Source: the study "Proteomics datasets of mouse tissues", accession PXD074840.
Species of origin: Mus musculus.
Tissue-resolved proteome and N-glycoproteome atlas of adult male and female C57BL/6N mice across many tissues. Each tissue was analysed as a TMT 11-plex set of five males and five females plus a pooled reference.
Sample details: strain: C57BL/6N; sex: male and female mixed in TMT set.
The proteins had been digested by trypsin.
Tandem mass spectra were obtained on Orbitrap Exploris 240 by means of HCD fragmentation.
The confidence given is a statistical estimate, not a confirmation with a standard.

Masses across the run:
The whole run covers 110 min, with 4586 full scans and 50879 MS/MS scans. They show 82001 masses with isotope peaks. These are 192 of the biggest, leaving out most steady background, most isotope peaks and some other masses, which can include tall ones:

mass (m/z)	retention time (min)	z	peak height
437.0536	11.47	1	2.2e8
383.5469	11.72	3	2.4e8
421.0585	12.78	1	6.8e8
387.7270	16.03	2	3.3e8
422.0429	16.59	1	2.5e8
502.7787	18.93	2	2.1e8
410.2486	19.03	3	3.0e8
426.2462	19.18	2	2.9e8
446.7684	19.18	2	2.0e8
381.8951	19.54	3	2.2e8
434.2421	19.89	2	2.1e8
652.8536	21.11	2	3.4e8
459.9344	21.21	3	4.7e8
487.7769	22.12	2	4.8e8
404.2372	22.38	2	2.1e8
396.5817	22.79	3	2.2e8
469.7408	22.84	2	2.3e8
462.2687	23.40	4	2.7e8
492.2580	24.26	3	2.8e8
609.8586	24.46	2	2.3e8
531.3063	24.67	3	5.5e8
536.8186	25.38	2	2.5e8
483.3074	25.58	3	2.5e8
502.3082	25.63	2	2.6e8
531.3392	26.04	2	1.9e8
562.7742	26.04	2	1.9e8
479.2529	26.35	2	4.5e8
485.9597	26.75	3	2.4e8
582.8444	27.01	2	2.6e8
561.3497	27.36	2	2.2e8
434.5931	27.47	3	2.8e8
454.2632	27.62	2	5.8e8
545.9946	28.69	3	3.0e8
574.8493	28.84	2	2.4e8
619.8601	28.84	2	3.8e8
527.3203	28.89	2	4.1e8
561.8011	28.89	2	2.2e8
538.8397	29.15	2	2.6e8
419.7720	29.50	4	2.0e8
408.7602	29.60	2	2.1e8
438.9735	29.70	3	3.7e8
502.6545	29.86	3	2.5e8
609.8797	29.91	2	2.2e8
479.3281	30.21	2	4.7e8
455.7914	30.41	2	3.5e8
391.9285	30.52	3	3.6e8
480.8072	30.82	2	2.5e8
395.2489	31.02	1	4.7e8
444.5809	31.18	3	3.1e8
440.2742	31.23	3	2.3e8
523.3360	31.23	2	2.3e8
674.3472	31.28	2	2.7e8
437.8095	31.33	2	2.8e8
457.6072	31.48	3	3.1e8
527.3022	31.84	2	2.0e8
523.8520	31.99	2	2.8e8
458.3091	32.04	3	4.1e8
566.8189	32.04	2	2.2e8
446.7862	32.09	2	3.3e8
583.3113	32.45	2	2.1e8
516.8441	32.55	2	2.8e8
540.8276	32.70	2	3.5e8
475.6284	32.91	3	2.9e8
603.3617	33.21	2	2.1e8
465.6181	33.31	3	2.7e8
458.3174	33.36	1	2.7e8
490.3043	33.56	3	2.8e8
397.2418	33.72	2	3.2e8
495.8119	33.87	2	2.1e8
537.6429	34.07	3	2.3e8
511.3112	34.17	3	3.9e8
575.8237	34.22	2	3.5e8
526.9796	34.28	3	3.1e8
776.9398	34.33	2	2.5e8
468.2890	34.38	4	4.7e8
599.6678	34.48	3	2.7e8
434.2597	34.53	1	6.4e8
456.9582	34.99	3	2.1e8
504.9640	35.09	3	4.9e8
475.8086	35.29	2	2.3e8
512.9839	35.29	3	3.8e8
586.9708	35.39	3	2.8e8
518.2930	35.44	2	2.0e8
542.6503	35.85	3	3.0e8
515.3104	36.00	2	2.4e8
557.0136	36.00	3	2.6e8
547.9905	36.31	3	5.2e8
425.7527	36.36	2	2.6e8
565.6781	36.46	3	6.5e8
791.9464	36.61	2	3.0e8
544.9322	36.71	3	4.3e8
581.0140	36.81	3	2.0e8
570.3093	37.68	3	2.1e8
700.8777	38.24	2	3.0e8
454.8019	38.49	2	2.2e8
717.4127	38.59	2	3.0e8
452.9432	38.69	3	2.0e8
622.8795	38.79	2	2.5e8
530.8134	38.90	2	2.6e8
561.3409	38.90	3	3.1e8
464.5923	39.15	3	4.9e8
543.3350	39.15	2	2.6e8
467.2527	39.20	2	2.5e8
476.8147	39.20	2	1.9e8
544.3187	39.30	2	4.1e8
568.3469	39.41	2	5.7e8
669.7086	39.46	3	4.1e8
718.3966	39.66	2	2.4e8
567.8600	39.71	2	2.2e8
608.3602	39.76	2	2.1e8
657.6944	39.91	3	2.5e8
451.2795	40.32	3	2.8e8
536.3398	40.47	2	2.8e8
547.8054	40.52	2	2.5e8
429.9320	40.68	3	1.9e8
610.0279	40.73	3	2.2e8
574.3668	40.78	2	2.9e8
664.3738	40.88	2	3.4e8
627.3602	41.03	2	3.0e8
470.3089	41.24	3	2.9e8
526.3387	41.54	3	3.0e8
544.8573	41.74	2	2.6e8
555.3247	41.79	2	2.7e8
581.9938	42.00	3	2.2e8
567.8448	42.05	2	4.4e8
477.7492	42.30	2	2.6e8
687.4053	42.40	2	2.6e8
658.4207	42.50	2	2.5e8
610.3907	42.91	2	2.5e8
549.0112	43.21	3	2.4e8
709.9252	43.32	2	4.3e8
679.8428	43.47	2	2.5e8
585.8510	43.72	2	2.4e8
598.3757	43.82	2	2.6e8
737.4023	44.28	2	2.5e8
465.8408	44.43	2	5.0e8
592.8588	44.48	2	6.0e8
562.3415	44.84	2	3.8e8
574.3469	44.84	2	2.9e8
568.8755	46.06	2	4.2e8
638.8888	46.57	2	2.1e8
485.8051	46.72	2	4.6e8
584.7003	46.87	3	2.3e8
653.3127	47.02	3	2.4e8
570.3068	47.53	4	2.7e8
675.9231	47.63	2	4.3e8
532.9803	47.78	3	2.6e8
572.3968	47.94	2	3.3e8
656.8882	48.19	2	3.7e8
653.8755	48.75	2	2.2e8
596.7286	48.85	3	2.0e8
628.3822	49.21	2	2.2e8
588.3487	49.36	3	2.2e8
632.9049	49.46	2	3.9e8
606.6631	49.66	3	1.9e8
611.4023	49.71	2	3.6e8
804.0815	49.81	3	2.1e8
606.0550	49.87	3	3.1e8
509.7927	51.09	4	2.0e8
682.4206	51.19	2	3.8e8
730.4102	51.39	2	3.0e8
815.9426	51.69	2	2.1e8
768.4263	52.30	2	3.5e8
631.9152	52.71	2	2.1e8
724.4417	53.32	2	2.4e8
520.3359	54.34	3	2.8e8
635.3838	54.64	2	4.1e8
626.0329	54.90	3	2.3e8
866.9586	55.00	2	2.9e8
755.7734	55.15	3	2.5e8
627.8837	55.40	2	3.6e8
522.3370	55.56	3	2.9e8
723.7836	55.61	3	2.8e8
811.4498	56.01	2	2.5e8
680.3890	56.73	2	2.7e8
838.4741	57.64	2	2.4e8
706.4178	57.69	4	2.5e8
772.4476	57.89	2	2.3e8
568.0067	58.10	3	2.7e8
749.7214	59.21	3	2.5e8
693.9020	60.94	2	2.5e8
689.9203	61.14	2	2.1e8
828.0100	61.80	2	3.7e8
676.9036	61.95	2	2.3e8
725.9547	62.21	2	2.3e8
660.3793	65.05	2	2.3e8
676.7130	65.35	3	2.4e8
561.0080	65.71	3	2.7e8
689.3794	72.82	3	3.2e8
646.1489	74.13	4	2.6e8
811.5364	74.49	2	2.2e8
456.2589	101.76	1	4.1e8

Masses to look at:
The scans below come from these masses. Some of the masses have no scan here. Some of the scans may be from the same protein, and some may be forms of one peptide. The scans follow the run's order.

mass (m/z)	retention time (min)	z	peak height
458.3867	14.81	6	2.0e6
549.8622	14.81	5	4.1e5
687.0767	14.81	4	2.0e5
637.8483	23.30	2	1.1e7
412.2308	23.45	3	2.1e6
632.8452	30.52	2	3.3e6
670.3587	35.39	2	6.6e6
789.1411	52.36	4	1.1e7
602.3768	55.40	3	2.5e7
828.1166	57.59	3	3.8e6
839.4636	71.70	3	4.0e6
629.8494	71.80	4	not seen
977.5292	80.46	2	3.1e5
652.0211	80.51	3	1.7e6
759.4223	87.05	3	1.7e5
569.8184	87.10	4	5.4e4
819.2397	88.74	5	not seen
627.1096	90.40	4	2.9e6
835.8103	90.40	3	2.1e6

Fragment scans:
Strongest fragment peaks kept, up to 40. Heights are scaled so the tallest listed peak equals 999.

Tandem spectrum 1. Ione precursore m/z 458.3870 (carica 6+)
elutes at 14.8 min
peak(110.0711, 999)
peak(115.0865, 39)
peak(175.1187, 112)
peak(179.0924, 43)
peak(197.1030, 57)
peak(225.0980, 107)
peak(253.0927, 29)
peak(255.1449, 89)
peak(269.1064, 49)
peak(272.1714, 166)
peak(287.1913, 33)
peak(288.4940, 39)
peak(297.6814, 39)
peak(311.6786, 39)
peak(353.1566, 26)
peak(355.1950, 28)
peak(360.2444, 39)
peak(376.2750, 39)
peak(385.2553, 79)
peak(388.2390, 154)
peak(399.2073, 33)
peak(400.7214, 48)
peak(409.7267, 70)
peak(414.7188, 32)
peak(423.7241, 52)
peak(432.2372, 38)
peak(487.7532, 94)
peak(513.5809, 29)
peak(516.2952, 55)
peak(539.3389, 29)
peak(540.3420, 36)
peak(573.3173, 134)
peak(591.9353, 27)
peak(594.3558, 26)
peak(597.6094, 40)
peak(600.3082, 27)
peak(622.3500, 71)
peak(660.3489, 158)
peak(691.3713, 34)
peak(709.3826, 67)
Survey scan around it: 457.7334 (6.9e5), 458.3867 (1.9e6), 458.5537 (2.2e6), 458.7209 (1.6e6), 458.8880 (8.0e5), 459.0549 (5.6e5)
Assignments:
- 175.1187: y1
- 272.1714: y2
- 385.2553: y3
- 516.2952: y4
- 573.3173: y5
- 660.3489: y6
- 399.2073: y7²⁺
- 287.1913: b1
- 388.2390: b2
- 622.3500: b4
- 311.6786: b4²⁺
- 709.3826: b5
- 355.1950: b5²⁺
- 423.7241: b6²⁺
- 487.7532: b7²⁺
- 600.3082: b9²⁺
- 513.5809: b12³⁺
- 597.6094: b14³⁺
- 255.1449: y2-NH3
- 691.3713: b5-H2O
- 414.7188: b6-H2O²⁺
- 360.2444: a2
- 594.3558: a4
- 197.1030: int. HS-CO
- 225.0980: int. HS
- 253.0927: int. DH
- 353.1566: int. SHQ
- 110.0711: imm H
Best candidate: [TMT6plex]-GTPHSHQPQHSDHDASHSGMLPR
Conf.: 99%
From: Glutaminase liver isoform, mitochondrial (Gls2, Q571F8)

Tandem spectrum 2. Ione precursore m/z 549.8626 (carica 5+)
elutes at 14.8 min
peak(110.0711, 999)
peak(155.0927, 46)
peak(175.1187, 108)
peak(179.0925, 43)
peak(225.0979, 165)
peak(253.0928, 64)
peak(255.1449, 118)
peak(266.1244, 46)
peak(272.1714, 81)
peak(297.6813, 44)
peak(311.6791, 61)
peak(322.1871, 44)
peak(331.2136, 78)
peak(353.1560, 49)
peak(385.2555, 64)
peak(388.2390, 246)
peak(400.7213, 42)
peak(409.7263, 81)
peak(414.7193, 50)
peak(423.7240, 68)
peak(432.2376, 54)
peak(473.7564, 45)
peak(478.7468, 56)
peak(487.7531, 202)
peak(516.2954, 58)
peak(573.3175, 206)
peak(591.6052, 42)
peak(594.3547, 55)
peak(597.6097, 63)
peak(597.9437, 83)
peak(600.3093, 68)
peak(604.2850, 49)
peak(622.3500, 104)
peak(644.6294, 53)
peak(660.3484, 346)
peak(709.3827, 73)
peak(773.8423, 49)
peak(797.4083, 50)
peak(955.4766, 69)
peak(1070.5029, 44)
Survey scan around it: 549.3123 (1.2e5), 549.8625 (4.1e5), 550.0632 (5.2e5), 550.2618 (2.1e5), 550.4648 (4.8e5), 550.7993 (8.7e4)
Same neutral mass as scan 1, at another charge and at about the same time. Shared peaks include that scan's b9²⁺, b14³⁺, y1, y2, y3, y4, y5 and y6.
Assignments:
- 175.1187: y1
- 272.1714: y2
- 385.2555: y3
- 516.2954: y4
- 573.3175: y5
- 660.3484: y6
- 797.4083: y7
- 955.4766: y9
- 1070.5029: y10
- 604.2850: y11²⁺
- 773.8423: y14²⁺
- 388.2390: b2
- 622.3500: b4
- 311.6791: b4²⁺
- 709.3827: b5
- 423.7240: b6²⁺
- 487.7531: b7²⁺
- 600.3093: b9²⁺
- 597.6097: b14³⁺
- 255.1449: y2-NH3
- 414.7193: b6-H2O²⁺
- 478.7468: b7-H2O²⁺
- 594.3547: a4
- 225.0979: int. HS
- 253.0928: int. DH
- 266.1244: int. HQ
- 353.1560: int. SHQ
- 110.0711: imm H
- 597.9437: b14³⁺+i
Best candidate: [TMT6plex]-GTPHSHQPQHSDHDASHSGMLPR
Conf.: 99%
From: Glutaminase liver isoform, mitochondrial (Gls2, Q571F8)

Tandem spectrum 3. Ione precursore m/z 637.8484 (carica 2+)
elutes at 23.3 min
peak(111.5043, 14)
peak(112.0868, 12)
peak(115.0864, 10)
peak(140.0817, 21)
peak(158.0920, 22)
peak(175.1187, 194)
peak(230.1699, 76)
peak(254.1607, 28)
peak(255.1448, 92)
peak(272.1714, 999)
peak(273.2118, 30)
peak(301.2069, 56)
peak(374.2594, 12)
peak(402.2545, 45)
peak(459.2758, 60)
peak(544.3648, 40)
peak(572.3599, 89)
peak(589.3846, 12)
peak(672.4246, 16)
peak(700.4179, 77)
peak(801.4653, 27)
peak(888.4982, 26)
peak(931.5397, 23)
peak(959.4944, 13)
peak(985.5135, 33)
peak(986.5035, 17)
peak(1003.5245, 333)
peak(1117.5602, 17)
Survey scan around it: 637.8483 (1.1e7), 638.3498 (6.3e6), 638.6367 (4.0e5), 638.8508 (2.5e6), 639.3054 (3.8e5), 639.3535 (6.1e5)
Assignments:
- 175.1187: y1
- 272.1714: y2
- 301.2069: b1
- 402.2545: b2
- 459.2758: b3
- 572.3599: b4
- 700.4179: b5
- 801.4653: b6
- 888.4982: b7
- 1003.5245: b8
- 158.0920: y1-NH3
- 254.1607: y2-H2O
- 255.1448: y2-NH3
- 985.5135: b8-H2O
- 986.5035: b8-NH3
- 273.2118: a1
- 374.2594: a2
- 544.3648: a4
- 672.4246: a5
- 112.0868: imm R-NH3
- 230.1699: whole tag
Best candidate: [TMT6plex]-ATGLQTSDPR
Conf.: 99%
From: Glutaminase liver isoform, mitochondrial (Gls2, Q571F8)

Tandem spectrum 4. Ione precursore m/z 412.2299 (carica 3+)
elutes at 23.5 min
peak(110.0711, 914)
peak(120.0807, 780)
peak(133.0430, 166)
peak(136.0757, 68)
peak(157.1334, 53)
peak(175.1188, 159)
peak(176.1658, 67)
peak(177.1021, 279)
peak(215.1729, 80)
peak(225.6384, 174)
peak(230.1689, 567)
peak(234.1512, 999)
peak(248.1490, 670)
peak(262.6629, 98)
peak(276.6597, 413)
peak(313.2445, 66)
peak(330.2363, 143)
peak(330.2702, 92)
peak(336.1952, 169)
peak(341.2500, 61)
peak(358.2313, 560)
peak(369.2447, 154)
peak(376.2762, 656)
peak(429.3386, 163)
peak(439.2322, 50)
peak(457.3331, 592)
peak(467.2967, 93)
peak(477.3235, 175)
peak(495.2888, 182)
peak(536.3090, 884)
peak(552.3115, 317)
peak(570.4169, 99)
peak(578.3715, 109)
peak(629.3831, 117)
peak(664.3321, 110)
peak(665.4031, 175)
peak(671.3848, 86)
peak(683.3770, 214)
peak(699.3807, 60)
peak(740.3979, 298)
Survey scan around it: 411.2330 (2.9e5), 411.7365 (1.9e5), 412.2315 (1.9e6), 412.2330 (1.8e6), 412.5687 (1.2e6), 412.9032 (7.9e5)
Assignments: no assignments
Best candidate: unassigned

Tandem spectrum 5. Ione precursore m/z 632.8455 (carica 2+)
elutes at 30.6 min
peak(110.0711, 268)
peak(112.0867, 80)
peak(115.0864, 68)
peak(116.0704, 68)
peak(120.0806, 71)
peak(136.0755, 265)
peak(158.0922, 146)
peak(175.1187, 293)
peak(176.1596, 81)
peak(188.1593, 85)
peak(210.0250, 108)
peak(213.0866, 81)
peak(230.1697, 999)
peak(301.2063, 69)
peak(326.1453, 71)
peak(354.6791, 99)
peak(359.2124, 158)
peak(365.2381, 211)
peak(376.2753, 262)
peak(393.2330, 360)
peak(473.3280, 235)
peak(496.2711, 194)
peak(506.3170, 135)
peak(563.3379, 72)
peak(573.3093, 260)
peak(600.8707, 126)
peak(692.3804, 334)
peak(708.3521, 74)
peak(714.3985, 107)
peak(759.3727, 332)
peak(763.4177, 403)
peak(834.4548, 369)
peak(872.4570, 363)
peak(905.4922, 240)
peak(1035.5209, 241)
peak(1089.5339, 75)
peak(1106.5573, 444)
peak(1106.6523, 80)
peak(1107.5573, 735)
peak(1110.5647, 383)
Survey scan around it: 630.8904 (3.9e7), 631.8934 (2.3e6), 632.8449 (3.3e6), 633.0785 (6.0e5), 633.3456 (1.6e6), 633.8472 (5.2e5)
Assignments:
- 175.1187: y1
- 573.3093: y6
- 759.3727: y8
- 872.4570: y9
- 393.2330: b1
- 506.3170: b2
- 563.3379: b3
- 692.3804: b4
- 763.4177: b5
- 834.4548: b6
- 905.4922: b7
- 158.0922: y1-NH3
- 365.2381: a1
- 112.0867: imm R-NH3
- 136.0755: imm Y
- 230.1697: whole tag
Best candidate: [TMT6plex]-YLGEAAAQGR
Conf.: 99%
From: Glutaminase liver isoform, mitochondrial (Gls2, Q571F8)

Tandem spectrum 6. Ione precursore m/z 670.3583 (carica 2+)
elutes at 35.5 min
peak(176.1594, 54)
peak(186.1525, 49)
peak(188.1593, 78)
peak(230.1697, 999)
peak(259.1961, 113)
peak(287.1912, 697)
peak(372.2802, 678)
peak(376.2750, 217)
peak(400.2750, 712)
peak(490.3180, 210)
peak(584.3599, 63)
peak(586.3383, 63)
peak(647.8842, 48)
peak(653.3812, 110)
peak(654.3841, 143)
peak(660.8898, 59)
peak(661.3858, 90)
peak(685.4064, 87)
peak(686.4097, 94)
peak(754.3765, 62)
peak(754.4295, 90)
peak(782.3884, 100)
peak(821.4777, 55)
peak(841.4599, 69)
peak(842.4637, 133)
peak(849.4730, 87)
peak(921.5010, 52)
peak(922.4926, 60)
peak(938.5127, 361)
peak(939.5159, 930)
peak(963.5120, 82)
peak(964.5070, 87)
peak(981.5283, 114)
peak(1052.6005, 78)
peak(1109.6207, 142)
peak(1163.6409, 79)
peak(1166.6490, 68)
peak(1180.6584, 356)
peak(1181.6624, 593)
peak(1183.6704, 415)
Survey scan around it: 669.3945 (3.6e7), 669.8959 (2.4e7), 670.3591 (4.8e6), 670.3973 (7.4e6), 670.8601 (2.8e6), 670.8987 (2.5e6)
Assignments:
- 376.2750: y1
- 754.3765: y4
- 586.3383: b3
- 230.1697: whole tag
Best candidate: [TMT6plex]-LQDC[Carbamidomethyl]MSK[TMT6plex]
Conf.: 90%
From: Glutaminase liver isoform, mitochondrial (Gls2, Q571F8)
Likely also present: [TMT6plex]-GLPSTYNK[TMT6plex] (2+), giving b2 400.2750, y2 490.3180, b4 584.3599, y3 653.3812, b5 685.4064, y4 754.4295, y5 841.4599, y6 938.5127

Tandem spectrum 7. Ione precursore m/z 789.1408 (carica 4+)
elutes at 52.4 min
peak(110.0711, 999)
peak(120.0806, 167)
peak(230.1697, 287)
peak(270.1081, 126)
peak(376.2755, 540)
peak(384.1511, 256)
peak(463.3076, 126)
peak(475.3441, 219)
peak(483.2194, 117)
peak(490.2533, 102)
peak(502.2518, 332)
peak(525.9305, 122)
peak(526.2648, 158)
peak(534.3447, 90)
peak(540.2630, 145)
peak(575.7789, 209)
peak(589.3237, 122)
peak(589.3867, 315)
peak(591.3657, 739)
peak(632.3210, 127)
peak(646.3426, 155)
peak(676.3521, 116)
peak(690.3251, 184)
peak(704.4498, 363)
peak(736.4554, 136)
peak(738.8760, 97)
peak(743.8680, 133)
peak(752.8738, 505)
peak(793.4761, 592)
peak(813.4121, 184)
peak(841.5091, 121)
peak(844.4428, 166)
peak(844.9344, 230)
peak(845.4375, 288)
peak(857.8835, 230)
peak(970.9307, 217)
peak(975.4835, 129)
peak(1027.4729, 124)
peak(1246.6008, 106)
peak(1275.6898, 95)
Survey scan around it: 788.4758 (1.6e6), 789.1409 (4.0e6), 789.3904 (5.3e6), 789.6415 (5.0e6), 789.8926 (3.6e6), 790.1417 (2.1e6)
Assignments:
- 376.2755: y1
- 463.3076: y2
- 534.3447: y3
- 591.3657: y4
- 704.4498: y5
- 841.5091: y6
- 490.2533: b2
- 589.3237: b3
- 646.3426: b4
- 844.4428: b6
- 975.4835: b7
- 1246.6008: b10
- 857.8835: b14²⁺
- 970.9307: b16²⁺
- 1027.4729: b17²⁺
- 110.0711: imm H
- 230.1697: whole tag
Best candidate: [TMT6plex]-MEVGPTMVGDEHSDPELMQHLGASK[TMT6plex]
Conf.: 99%
From: GTP cyclohydrolase 1 feedback regulatory protein (Gchfr, P99025)

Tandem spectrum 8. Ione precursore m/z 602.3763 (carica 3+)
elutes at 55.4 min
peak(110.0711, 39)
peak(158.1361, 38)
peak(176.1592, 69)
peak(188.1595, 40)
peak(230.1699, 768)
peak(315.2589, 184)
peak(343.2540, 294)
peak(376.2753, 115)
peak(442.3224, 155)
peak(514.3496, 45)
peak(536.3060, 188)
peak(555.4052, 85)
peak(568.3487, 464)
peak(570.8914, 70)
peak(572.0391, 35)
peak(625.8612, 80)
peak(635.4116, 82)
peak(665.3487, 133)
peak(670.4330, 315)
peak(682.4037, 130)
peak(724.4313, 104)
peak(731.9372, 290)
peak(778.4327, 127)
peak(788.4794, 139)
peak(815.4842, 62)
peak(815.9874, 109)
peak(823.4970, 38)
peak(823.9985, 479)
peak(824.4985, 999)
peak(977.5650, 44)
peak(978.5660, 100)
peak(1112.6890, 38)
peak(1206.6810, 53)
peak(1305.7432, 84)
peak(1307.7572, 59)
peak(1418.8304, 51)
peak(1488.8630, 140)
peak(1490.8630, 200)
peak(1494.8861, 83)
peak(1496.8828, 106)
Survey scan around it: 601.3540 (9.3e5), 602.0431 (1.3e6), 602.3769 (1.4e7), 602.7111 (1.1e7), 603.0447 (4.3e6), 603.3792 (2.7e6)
Assignments:
- 376.2753: y1
- 536.3060: y2
- 665.3487: y3
- 778.4327: y4
- 568.3487: y5²⁺
- 625.8612: y6²⁺
- 682.4037: y7²⁺
- 731.9372: y8²⁺
- 343.2540: b1
- 442.3224: b2
- 555.4052: b3
- 670.4330: b4
- 514.3496: b5²⁺
- 570.8914: b6²⁺
- 635.4116: b7²⁺
- 315.2589: a1
- 230.1699: whole tag
Best candidate: [TMT6plex]-IVLDK[TMT6plex]LEC[Carbamidomethyl]K[TMT6plex]
Conf.: 99%
From: GTP cyclohydrolase 1 feedback regulatory protein (Gchfr, P99025)

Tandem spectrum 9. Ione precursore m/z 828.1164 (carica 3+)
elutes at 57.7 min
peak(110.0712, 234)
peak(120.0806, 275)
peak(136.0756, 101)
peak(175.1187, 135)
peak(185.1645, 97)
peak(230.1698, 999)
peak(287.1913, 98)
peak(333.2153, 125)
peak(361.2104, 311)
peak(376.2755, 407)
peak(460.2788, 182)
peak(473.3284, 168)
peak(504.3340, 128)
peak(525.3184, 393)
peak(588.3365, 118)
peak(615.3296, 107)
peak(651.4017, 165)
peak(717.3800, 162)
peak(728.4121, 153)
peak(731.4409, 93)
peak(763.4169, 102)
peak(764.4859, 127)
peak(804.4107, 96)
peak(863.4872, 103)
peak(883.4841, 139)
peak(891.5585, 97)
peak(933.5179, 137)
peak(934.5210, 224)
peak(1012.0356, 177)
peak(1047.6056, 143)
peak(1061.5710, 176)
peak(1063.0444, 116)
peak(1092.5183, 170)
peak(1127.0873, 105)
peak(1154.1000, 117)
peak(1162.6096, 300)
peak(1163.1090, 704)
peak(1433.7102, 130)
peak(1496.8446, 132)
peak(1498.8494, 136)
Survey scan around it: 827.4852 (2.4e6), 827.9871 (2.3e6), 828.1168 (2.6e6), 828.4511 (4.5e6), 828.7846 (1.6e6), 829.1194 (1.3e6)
Assignments:
- 376.2755: y1
- 504.3340: y2
- 651.4017: y3
- 764.4859: y4
- 525.3184: y6²⁺
- 883.4841: y14²⁺
- 1012.0356: y16²⁺
- 1061.5710: y17²⁺
- 361.2104: b1
- 460.2788: b2
- 588.3365: b3
- 717.3800: b4
- 804.4107: b5
- 1092.5183: b9
- 1433.7102: b12
- 333.2153: a1
- 120.0806: imm F
- 230.1698: whole tag
Best candidate: [TMT6plex]-MVQESSSGGLLDRELFQK[TMT6plex]
Conf.: 99%
From: Glutaminase liver isoform, mitochondrial (Gls2, Q571F8)

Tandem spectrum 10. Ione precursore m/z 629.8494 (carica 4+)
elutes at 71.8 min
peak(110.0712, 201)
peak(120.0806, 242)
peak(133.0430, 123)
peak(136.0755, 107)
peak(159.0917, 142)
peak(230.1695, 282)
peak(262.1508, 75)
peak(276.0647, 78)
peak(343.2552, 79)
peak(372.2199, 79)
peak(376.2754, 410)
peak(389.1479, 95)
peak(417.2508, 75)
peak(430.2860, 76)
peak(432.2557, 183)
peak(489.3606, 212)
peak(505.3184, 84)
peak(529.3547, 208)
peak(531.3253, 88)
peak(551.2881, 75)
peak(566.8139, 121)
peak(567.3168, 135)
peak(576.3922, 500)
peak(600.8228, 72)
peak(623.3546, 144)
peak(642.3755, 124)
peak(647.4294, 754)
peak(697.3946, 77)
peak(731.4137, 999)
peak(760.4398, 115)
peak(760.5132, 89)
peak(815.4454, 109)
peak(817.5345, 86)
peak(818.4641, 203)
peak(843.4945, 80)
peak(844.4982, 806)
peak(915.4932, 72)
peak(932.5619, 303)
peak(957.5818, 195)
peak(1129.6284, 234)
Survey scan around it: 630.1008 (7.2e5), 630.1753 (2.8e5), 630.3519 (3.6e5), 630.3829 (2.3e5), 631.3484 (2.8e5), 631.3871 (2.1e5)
Assignments:
- 505.3184: y2
- 642.3755: y3
- 915.4932: y5
- 551.2881: y6²⁺
- 600.8228: y7²⁺
- 529.3547: b3
- 818.4641: b6
- 110.0712: imm H
- 133.0430: imm C(cam)
- 159.0917: imm W
- 230.1695: whole tag
Best candidate: [TMT6plex]-VLSMTGVGQTLVWC[Carbamidomethyl]LHK[TMT6plex]E
Conf.: 90%
From: GTP cyclohydrolase 1 feedback regulatory protein (Gchfr, P99025)

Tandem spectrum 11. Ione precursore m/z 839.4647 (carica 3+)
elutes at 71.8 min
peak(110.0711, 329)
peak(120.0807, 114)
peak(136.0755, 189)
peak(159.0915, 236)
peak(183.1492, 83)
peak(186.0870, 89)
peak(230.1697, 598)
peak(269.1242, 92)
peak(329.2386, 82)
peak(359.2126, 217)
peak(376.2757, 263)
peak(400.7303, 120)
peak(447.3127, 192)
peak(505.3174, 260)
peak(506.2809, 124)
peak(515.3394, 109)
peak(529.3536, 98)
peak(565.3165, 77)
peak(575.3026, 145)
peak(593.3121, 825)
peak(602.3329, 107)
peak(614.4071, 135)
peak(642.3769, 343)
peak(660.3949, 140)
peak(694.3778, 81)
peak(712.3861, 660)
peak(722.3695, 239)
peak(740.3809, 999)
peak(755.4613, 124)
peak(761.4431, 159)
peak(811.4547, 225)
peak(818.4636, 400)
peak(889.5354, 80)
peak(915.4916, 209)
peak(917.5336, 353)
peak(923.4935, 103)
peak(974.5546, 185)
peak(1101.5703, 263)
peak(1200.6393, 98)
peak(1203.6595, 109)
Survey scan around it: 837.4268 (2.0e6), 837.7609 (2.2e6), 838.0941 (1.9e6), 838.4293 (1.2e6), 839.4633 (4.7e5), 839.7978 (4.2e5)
Same neutral mass as scan 10, in a different charge state and at about the same time. The peaks in common include scan 10's b3, b6, y2, y3 and y5.
Assignments:
- 505.3174: y2
- 642.3769: y3
- 755.4613: y4
- 915.4916: y5
- 1101.5703: y6
- 1200.6393: y7
- 329.2386: b1
- 529.3536: b3
- 660.3949: b4
- 761.4431: b5
- 818.4636: b6
- 917.5336: b7
- 974.5546: b8
- 1203.6595: b10
- 889.5354: a7
- 110.0711: imm H
- 159.0915: imm W
- 230.1697: whole tag
Best candidate: [TMT6plex]-VLSMTGVGQTLVWC[Carbamidomethyl]LHK[TMT6plex]E
Conf.: 99%
From: GTP cyclohydrolase 1 feedback regulatory protein (Gchfr, P99025)

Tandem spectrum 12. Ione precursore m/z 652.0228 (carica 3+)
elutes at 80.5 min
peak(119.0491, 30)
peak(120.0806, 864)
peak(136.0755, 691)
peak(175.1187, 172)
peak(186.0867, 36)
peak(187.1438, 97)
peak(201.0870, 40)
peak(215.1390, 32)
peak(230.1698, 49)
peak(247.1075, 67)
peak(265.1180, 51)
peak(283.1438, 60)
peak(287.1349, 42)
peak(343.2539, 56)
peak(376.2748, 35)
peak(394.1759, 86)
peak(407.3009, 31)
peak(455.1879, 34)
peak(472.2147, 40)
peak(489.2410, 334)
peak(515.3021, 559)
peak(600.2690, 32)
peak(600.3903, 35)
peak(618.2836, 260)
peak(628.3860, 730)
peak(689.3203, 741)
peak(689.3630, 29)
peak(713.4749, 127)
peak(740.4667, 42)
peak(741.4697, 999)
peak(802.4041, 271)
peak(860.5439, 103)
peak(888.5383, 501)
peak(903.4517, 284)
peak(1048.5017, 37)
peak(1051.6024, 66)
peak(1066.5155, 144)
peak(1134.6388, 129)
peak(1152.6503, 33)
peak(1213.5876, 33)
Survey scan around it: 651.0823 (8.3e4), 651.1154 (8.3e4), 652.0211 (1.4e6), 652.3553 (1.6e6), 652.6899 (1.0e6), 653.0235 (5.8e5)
Assignments:
- 175.1187: y1
- 489.2410: y4
- 618.2836: y5
- 689.3203: y6
- 802.4041: y7
- 903.4517: y8
- 1066.5155: y9
- 1213.5876: y10
- 343.2539: b1
- 515.3021: b3
- 628.3860: b4
- 741.4697: b5
- 888.5383: b6
- 1051.6024: b7
- 1152.6503: b8
- 287.1349: y2-NH3
- 472.2147: y4-NH3
- 600.2690: y5-H2O
- 1048.5017: y9-H2O
- 1134.6388: b8-H2O
- 600.3903: a4
- 713.4749: a5
- 860.5439: a6
- 186.0867: int. GQ
- 187.1438: int. TI-CO
- 201.0870: int. AE
- 215.1390: int. TI
- 247.1075: int. YT-H2O
- 265.1180: int. YT
- 120.0806: imm F
- 136.0755: imm Y
- 230.1698: whole tag
Best candidate: [TMT6plex]-LGDLLFYTIAEGQER
Conf.: 99%
From: Glutaminase liver isoform, mitochondrial (Gls2, Q571F8)

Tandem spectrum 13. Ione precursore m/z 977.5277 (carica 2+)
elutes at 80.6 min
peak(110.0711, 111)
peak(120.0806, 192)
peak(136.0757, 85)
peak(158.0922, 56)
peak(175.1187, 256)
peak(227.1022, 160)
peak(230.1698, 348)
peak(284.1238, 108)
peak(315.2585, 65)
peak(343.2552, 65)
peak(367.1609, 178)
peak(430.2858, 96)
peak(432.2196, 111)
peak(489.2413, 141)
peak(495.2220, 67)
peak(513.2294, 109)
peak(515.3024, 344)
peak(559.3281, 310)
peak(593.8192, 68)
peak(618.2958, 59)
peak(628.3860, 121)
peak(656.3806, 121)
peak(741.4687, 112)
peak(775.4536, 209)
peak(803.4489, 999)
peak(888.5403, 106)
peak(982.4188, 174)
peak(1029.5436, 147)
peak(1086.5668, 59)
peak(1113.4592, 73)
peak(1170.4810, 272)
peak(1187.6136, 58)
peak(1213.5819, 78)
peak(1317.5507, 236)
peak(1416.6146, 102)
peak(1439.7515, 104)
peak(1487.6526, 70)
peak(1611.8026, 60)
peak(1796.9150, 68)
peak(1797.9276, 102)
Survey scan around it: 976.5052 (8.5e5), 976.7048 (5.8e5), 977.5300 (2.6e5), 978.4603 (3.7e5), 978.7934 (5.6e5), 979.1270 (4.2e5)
The same neutral mass as scan 12, in a different charge state and at about the same time. Recurring here: that scan's b1, b3, b4, b5, b6, y1, y4 and y10.
Assignments:
- 175.1187: y1
- 432.2196: y3
- 489.2413: y4
- 1213.5819: y10
- 1439.7515: y12
- 1611.8026: y14
- 343.2552: b1
- 515.3024: b3
- 628.3860: b4
- 741.4687: b5
- 888.5403: b6
- 158.0922: y1-NH3
- 315.2585: a1
- 120.0806: imm F
- 136.0757: imm Y
- 230.1698: whole tag
Best candidate: [TMT6plex]-LGDLLFYTIAEGQER
Conf.: 99%
From: Glutaminase liver isoform, mitochondrial (Gls2, Q571F8)

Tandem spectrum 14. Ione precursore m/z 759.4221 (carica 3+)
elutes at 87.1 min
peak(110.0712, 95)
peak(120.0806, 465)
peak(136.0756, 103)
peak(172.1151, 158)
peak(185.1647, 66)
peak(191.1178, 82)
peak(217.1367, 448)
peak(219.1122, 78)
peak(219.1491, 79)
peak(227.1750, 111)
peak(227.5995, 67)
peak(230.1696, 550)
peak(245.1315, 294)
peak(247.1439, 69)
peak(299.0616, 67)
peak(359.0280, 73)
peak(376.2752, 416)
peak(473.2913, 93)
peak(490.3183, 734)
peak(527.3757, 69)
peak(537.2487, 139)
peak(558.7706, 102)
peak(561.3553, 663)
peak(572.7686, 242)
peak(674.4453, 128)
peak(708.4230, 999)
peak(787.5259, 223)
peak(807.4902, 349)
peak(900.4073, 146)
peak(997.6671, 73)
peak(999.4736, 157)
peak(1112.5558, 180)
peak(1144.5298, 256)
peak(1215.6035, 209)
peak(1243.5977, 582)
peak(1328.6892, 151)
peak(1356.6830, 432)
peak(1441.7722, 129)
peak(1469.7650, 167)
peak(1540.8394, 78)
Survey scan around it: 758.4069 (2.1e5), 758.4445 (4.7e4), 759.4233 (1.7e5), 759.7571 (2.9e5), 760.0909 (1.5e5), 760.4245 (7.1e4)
Assignments:
- 376.2752: y1
- 490.3183: y2
- 561.3553: y3
- 708.4230: y4
- 807.4902: y5
- 245.1315: b2
- 537.2487: b9²⁺
- 1144.5298: b10
- 572.7686: b10²⁺
- 1243.5977: b11
- 1356.6830: b12
- 1469.7650: b13
- 473.2913: y2-NH3
- 217.1367: a2
- 1215.6035: a11
- 1328.6892: a12
- 1441.7722: a13
- 191.1178: int. FA-CO
- 219.1122: int. FA
- 219.1491: int. VF-CO
- 227.1750: int. LL
- 247.1439: int. VF
- 120.0806: imm F
- 230.1696: whole tag
Best candidate: MLAEDELRDAVLLVFANK[TMT6plex]
Conf.: 99%
From: ADP-ribosylation factor 1 (Arf1, P84078) (or a close relative)

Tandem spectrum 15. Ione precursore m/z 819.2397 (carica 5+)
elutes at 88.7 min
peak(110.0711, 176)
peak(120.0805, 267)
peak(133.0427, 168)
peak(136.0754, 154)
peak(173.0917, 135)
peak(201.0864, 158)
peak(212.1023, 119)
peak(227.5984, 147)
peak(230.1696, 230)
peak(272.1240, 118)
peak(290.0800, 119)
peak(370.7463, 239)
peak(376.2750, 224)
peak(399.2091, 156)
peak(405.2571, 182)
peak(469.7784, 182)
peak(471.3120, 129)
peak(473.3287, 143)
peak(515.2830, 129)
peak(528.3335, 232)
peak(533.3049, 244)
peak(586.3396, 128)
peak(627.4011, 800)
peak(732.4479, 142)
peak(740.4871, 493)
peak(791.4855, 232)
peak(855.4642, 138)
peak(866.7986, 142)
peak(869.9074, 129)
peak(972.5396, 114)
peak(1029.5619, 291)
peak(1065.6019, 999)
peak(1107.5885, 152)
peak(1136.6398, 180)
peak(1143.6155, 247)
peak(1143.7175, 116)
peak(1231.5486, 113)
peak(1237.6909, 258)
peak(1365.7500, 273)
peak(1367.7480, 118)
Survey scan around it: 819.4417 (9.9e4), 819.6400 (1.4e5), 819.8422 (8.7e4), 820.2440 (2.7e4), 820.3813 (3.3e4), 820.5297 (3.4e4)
Assignments:
- 399.2091: y3
- 855.4642: y7
- 1065.6019: y9
- 533.3049: y9²⁺
- 1136.6398: y10
- 1237.6909: y11
- 1365.7500: y13
- 471.3120: b3
- 528.3335: b4
- 627.4011: b5
- 740.4871: b6
- 1029.5619: b8
- 1107.5885: b17²⁺
- 173.0917: int. AT
- 201.0864: int. EA
- 272.1240: int. EAA
- 290.0800: int. C[Carbamidomethyl]E
- 110.0711: imm H
- 133.0427: imm C(cam)
- 230.1696: whole tag
Best candidate: [TMT6plex]-VAAGVLC[Carbamidomethyl]ELAQDK[TMT6plex]EAAEAIEAEGATAPLTELLHSR
Conf.: 90%
From: Catenin beta-1 (Ctnnb1, Q02248)

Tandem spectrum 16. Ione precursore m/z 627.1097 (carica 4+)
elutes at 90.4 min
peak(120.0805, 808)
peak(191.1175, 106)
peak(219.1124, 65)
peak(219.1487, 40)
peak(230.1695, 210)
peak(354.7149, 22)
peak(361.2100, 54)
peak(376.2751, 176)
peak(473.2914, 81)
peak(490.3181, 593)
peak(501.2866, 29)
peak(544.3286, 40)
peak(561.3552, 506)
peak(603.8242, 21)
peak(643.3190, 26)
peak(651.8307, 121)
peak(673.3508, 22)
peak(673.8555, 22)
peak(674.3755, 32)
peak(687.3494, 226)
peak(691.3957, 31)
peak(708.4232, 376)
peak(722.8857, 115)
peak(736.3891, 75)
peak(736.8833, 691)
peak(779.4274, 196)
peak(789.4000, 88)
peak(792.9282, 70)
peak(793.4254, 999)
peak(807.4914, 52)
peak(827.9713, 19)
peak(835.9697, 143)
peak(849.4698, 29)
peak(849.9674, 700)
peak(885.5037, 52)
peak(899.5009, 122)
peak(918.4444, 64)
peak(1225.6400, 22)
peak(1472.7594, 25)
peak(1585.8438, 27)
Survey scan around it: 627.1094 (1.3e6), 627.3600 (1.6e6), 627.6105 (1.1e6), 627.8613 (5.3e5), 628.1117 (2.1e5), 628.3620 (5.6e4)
Against scan 14, the neutral mass is about 229.17 Da heavier. Shared peaks include scan 14's y1, y2, y3, y4 and y5. Moved by the same mass, divided by the ion's charge: that scan's b9²⁺ to 651.8307, b10²⁺ to 687.3494, b11 to 1472.7594, b12 to 1585.8438.
Assignments:
- 376.2751: y1
- 490.3181: y2
- 561.3552: y3
- 708.4232: y4
- 354.7149: y4²⁺
- 807.4914: y5
- 361.2100: b1
- 674.3755: b4
- 789.4000: b5
- 918.4444: b6
- 651.8307: b9²⁺
- 687.3494: b10²⁺
- 1472.7594: b11
- 736.8833: b11²⁺
- 1585.8438: b12
- 793.4254: b12²⁺
- 849.9674: b13²⁺
- 899.5009: b14²⁺
- 473.2914: y2-NH3
- 544.3286: y3-NH3
- 691.3957: y4-NH3
- 643.3190: b9-NH3²⁺
- 191.1175: int. FA-CO
- 219.1124: int. FA
- 120.0805: imm F
- 230.1695: whole tag
Best candidate: [TMT6plex]-MLAEDELRDAVLLVFANK[TMT6plex]
Conf.: 99%
From: ADP-ribosylation factor 1 (Arf1, P84078) (or a close relative)

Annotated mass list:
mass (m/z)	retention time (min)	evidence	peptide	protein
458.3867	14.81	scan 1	[TMT6plex]-GTPHSHQPQHSDHDASHSGMLPR	Gls2
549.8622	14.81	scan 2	[TMT6plex]-GTPHSHQPQHSDHDASHSGMLPR	Gls2
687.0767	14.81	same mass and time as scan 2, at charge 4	[TMT6plex]-GTPHSHQPQHSDHDASHSGMLPR	Gls2
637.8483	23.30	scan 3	[TMT6plex]-ATGLQTSDPR	Gls2
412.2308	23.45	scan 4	not assigned	-
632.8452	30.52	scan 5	[TMT6plex]-YLGEAAAQGR	Gls2
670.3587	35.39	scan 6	[TMT6plex]-LQDC[Carbamidomethyl]MSK[TMT6plex]	Gls2
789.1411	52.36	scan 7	[TMT6plex]-MEVGPTMVGDEHSDPELMQHLGASK[TMT6plex]	Gchfr
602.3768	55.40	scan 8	[TMT6plex]-IVLDK[TMT6plex]LEC[Carbamidomethyl]K[TMT6plex]	Gchfr
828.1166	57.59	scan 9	[TMT6plex]-MVQESSSGGLLDRELFQK[TMT6plex]	Gls2
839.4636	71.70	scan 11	[TMT6plex]-VLSMTGVGQTLVWC[Carbamidomethyl]LHK[TMT6plex]E	Gchfr
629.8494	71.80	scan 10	[TMT6plex]-VLSMTGVGQTLVWC[Carbamidomethyl]LHK[TMT6plex]E	Gchfr
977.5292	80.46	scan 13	[TMT6plex]-LGDLLFYTIAEGQER	Gls2
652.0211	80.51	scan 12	[TMT6plex]-LGDLLFYTIAEGQER	Gls2
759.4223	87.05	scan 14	MLAEDELRDAVLLVFANK[TMT6plex]	Arf1 (or a close relative)
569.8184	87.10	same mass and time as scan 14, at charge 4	MLAEDELRDAVLLVFANK[TMT6plex]	Arf1 (or a close relative)
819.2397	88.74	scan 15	[TMT6plex]-VAAGVLC[Carbamidomethyl]ELAQDK[TMT6plex]EAAEAIEAEGATAPLTELLHSR	Ctnnb1
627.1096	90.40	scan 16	[TMT6plex]-MLAEDELRDAVLLVFANK[TMT6plex]	Arf1 (or a close relative)
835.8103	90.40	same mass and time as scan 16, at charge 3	[TMT6plex]-MLAEDELRDAVLLVFANK[TMT6plex]	Arf1 (or a close relative)

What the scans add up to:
- Scans 1, 2, 3, 5, 6, 9, 12 and 13: 6 peptides of Glutaminase liver isoform, mitochondrial (Gls2, Q571F8). These scans cover residues 39-86, 98-114 and 118-135 of its 602 residues.
- Scans 7, 8, 10 and 11: 3 peptides of GTP cyclohydrolase 1 feedback regulatory protein (Gchfr, P99025). These scans cover residues 12-36, 55-63 and 67-84 of its 84 residues.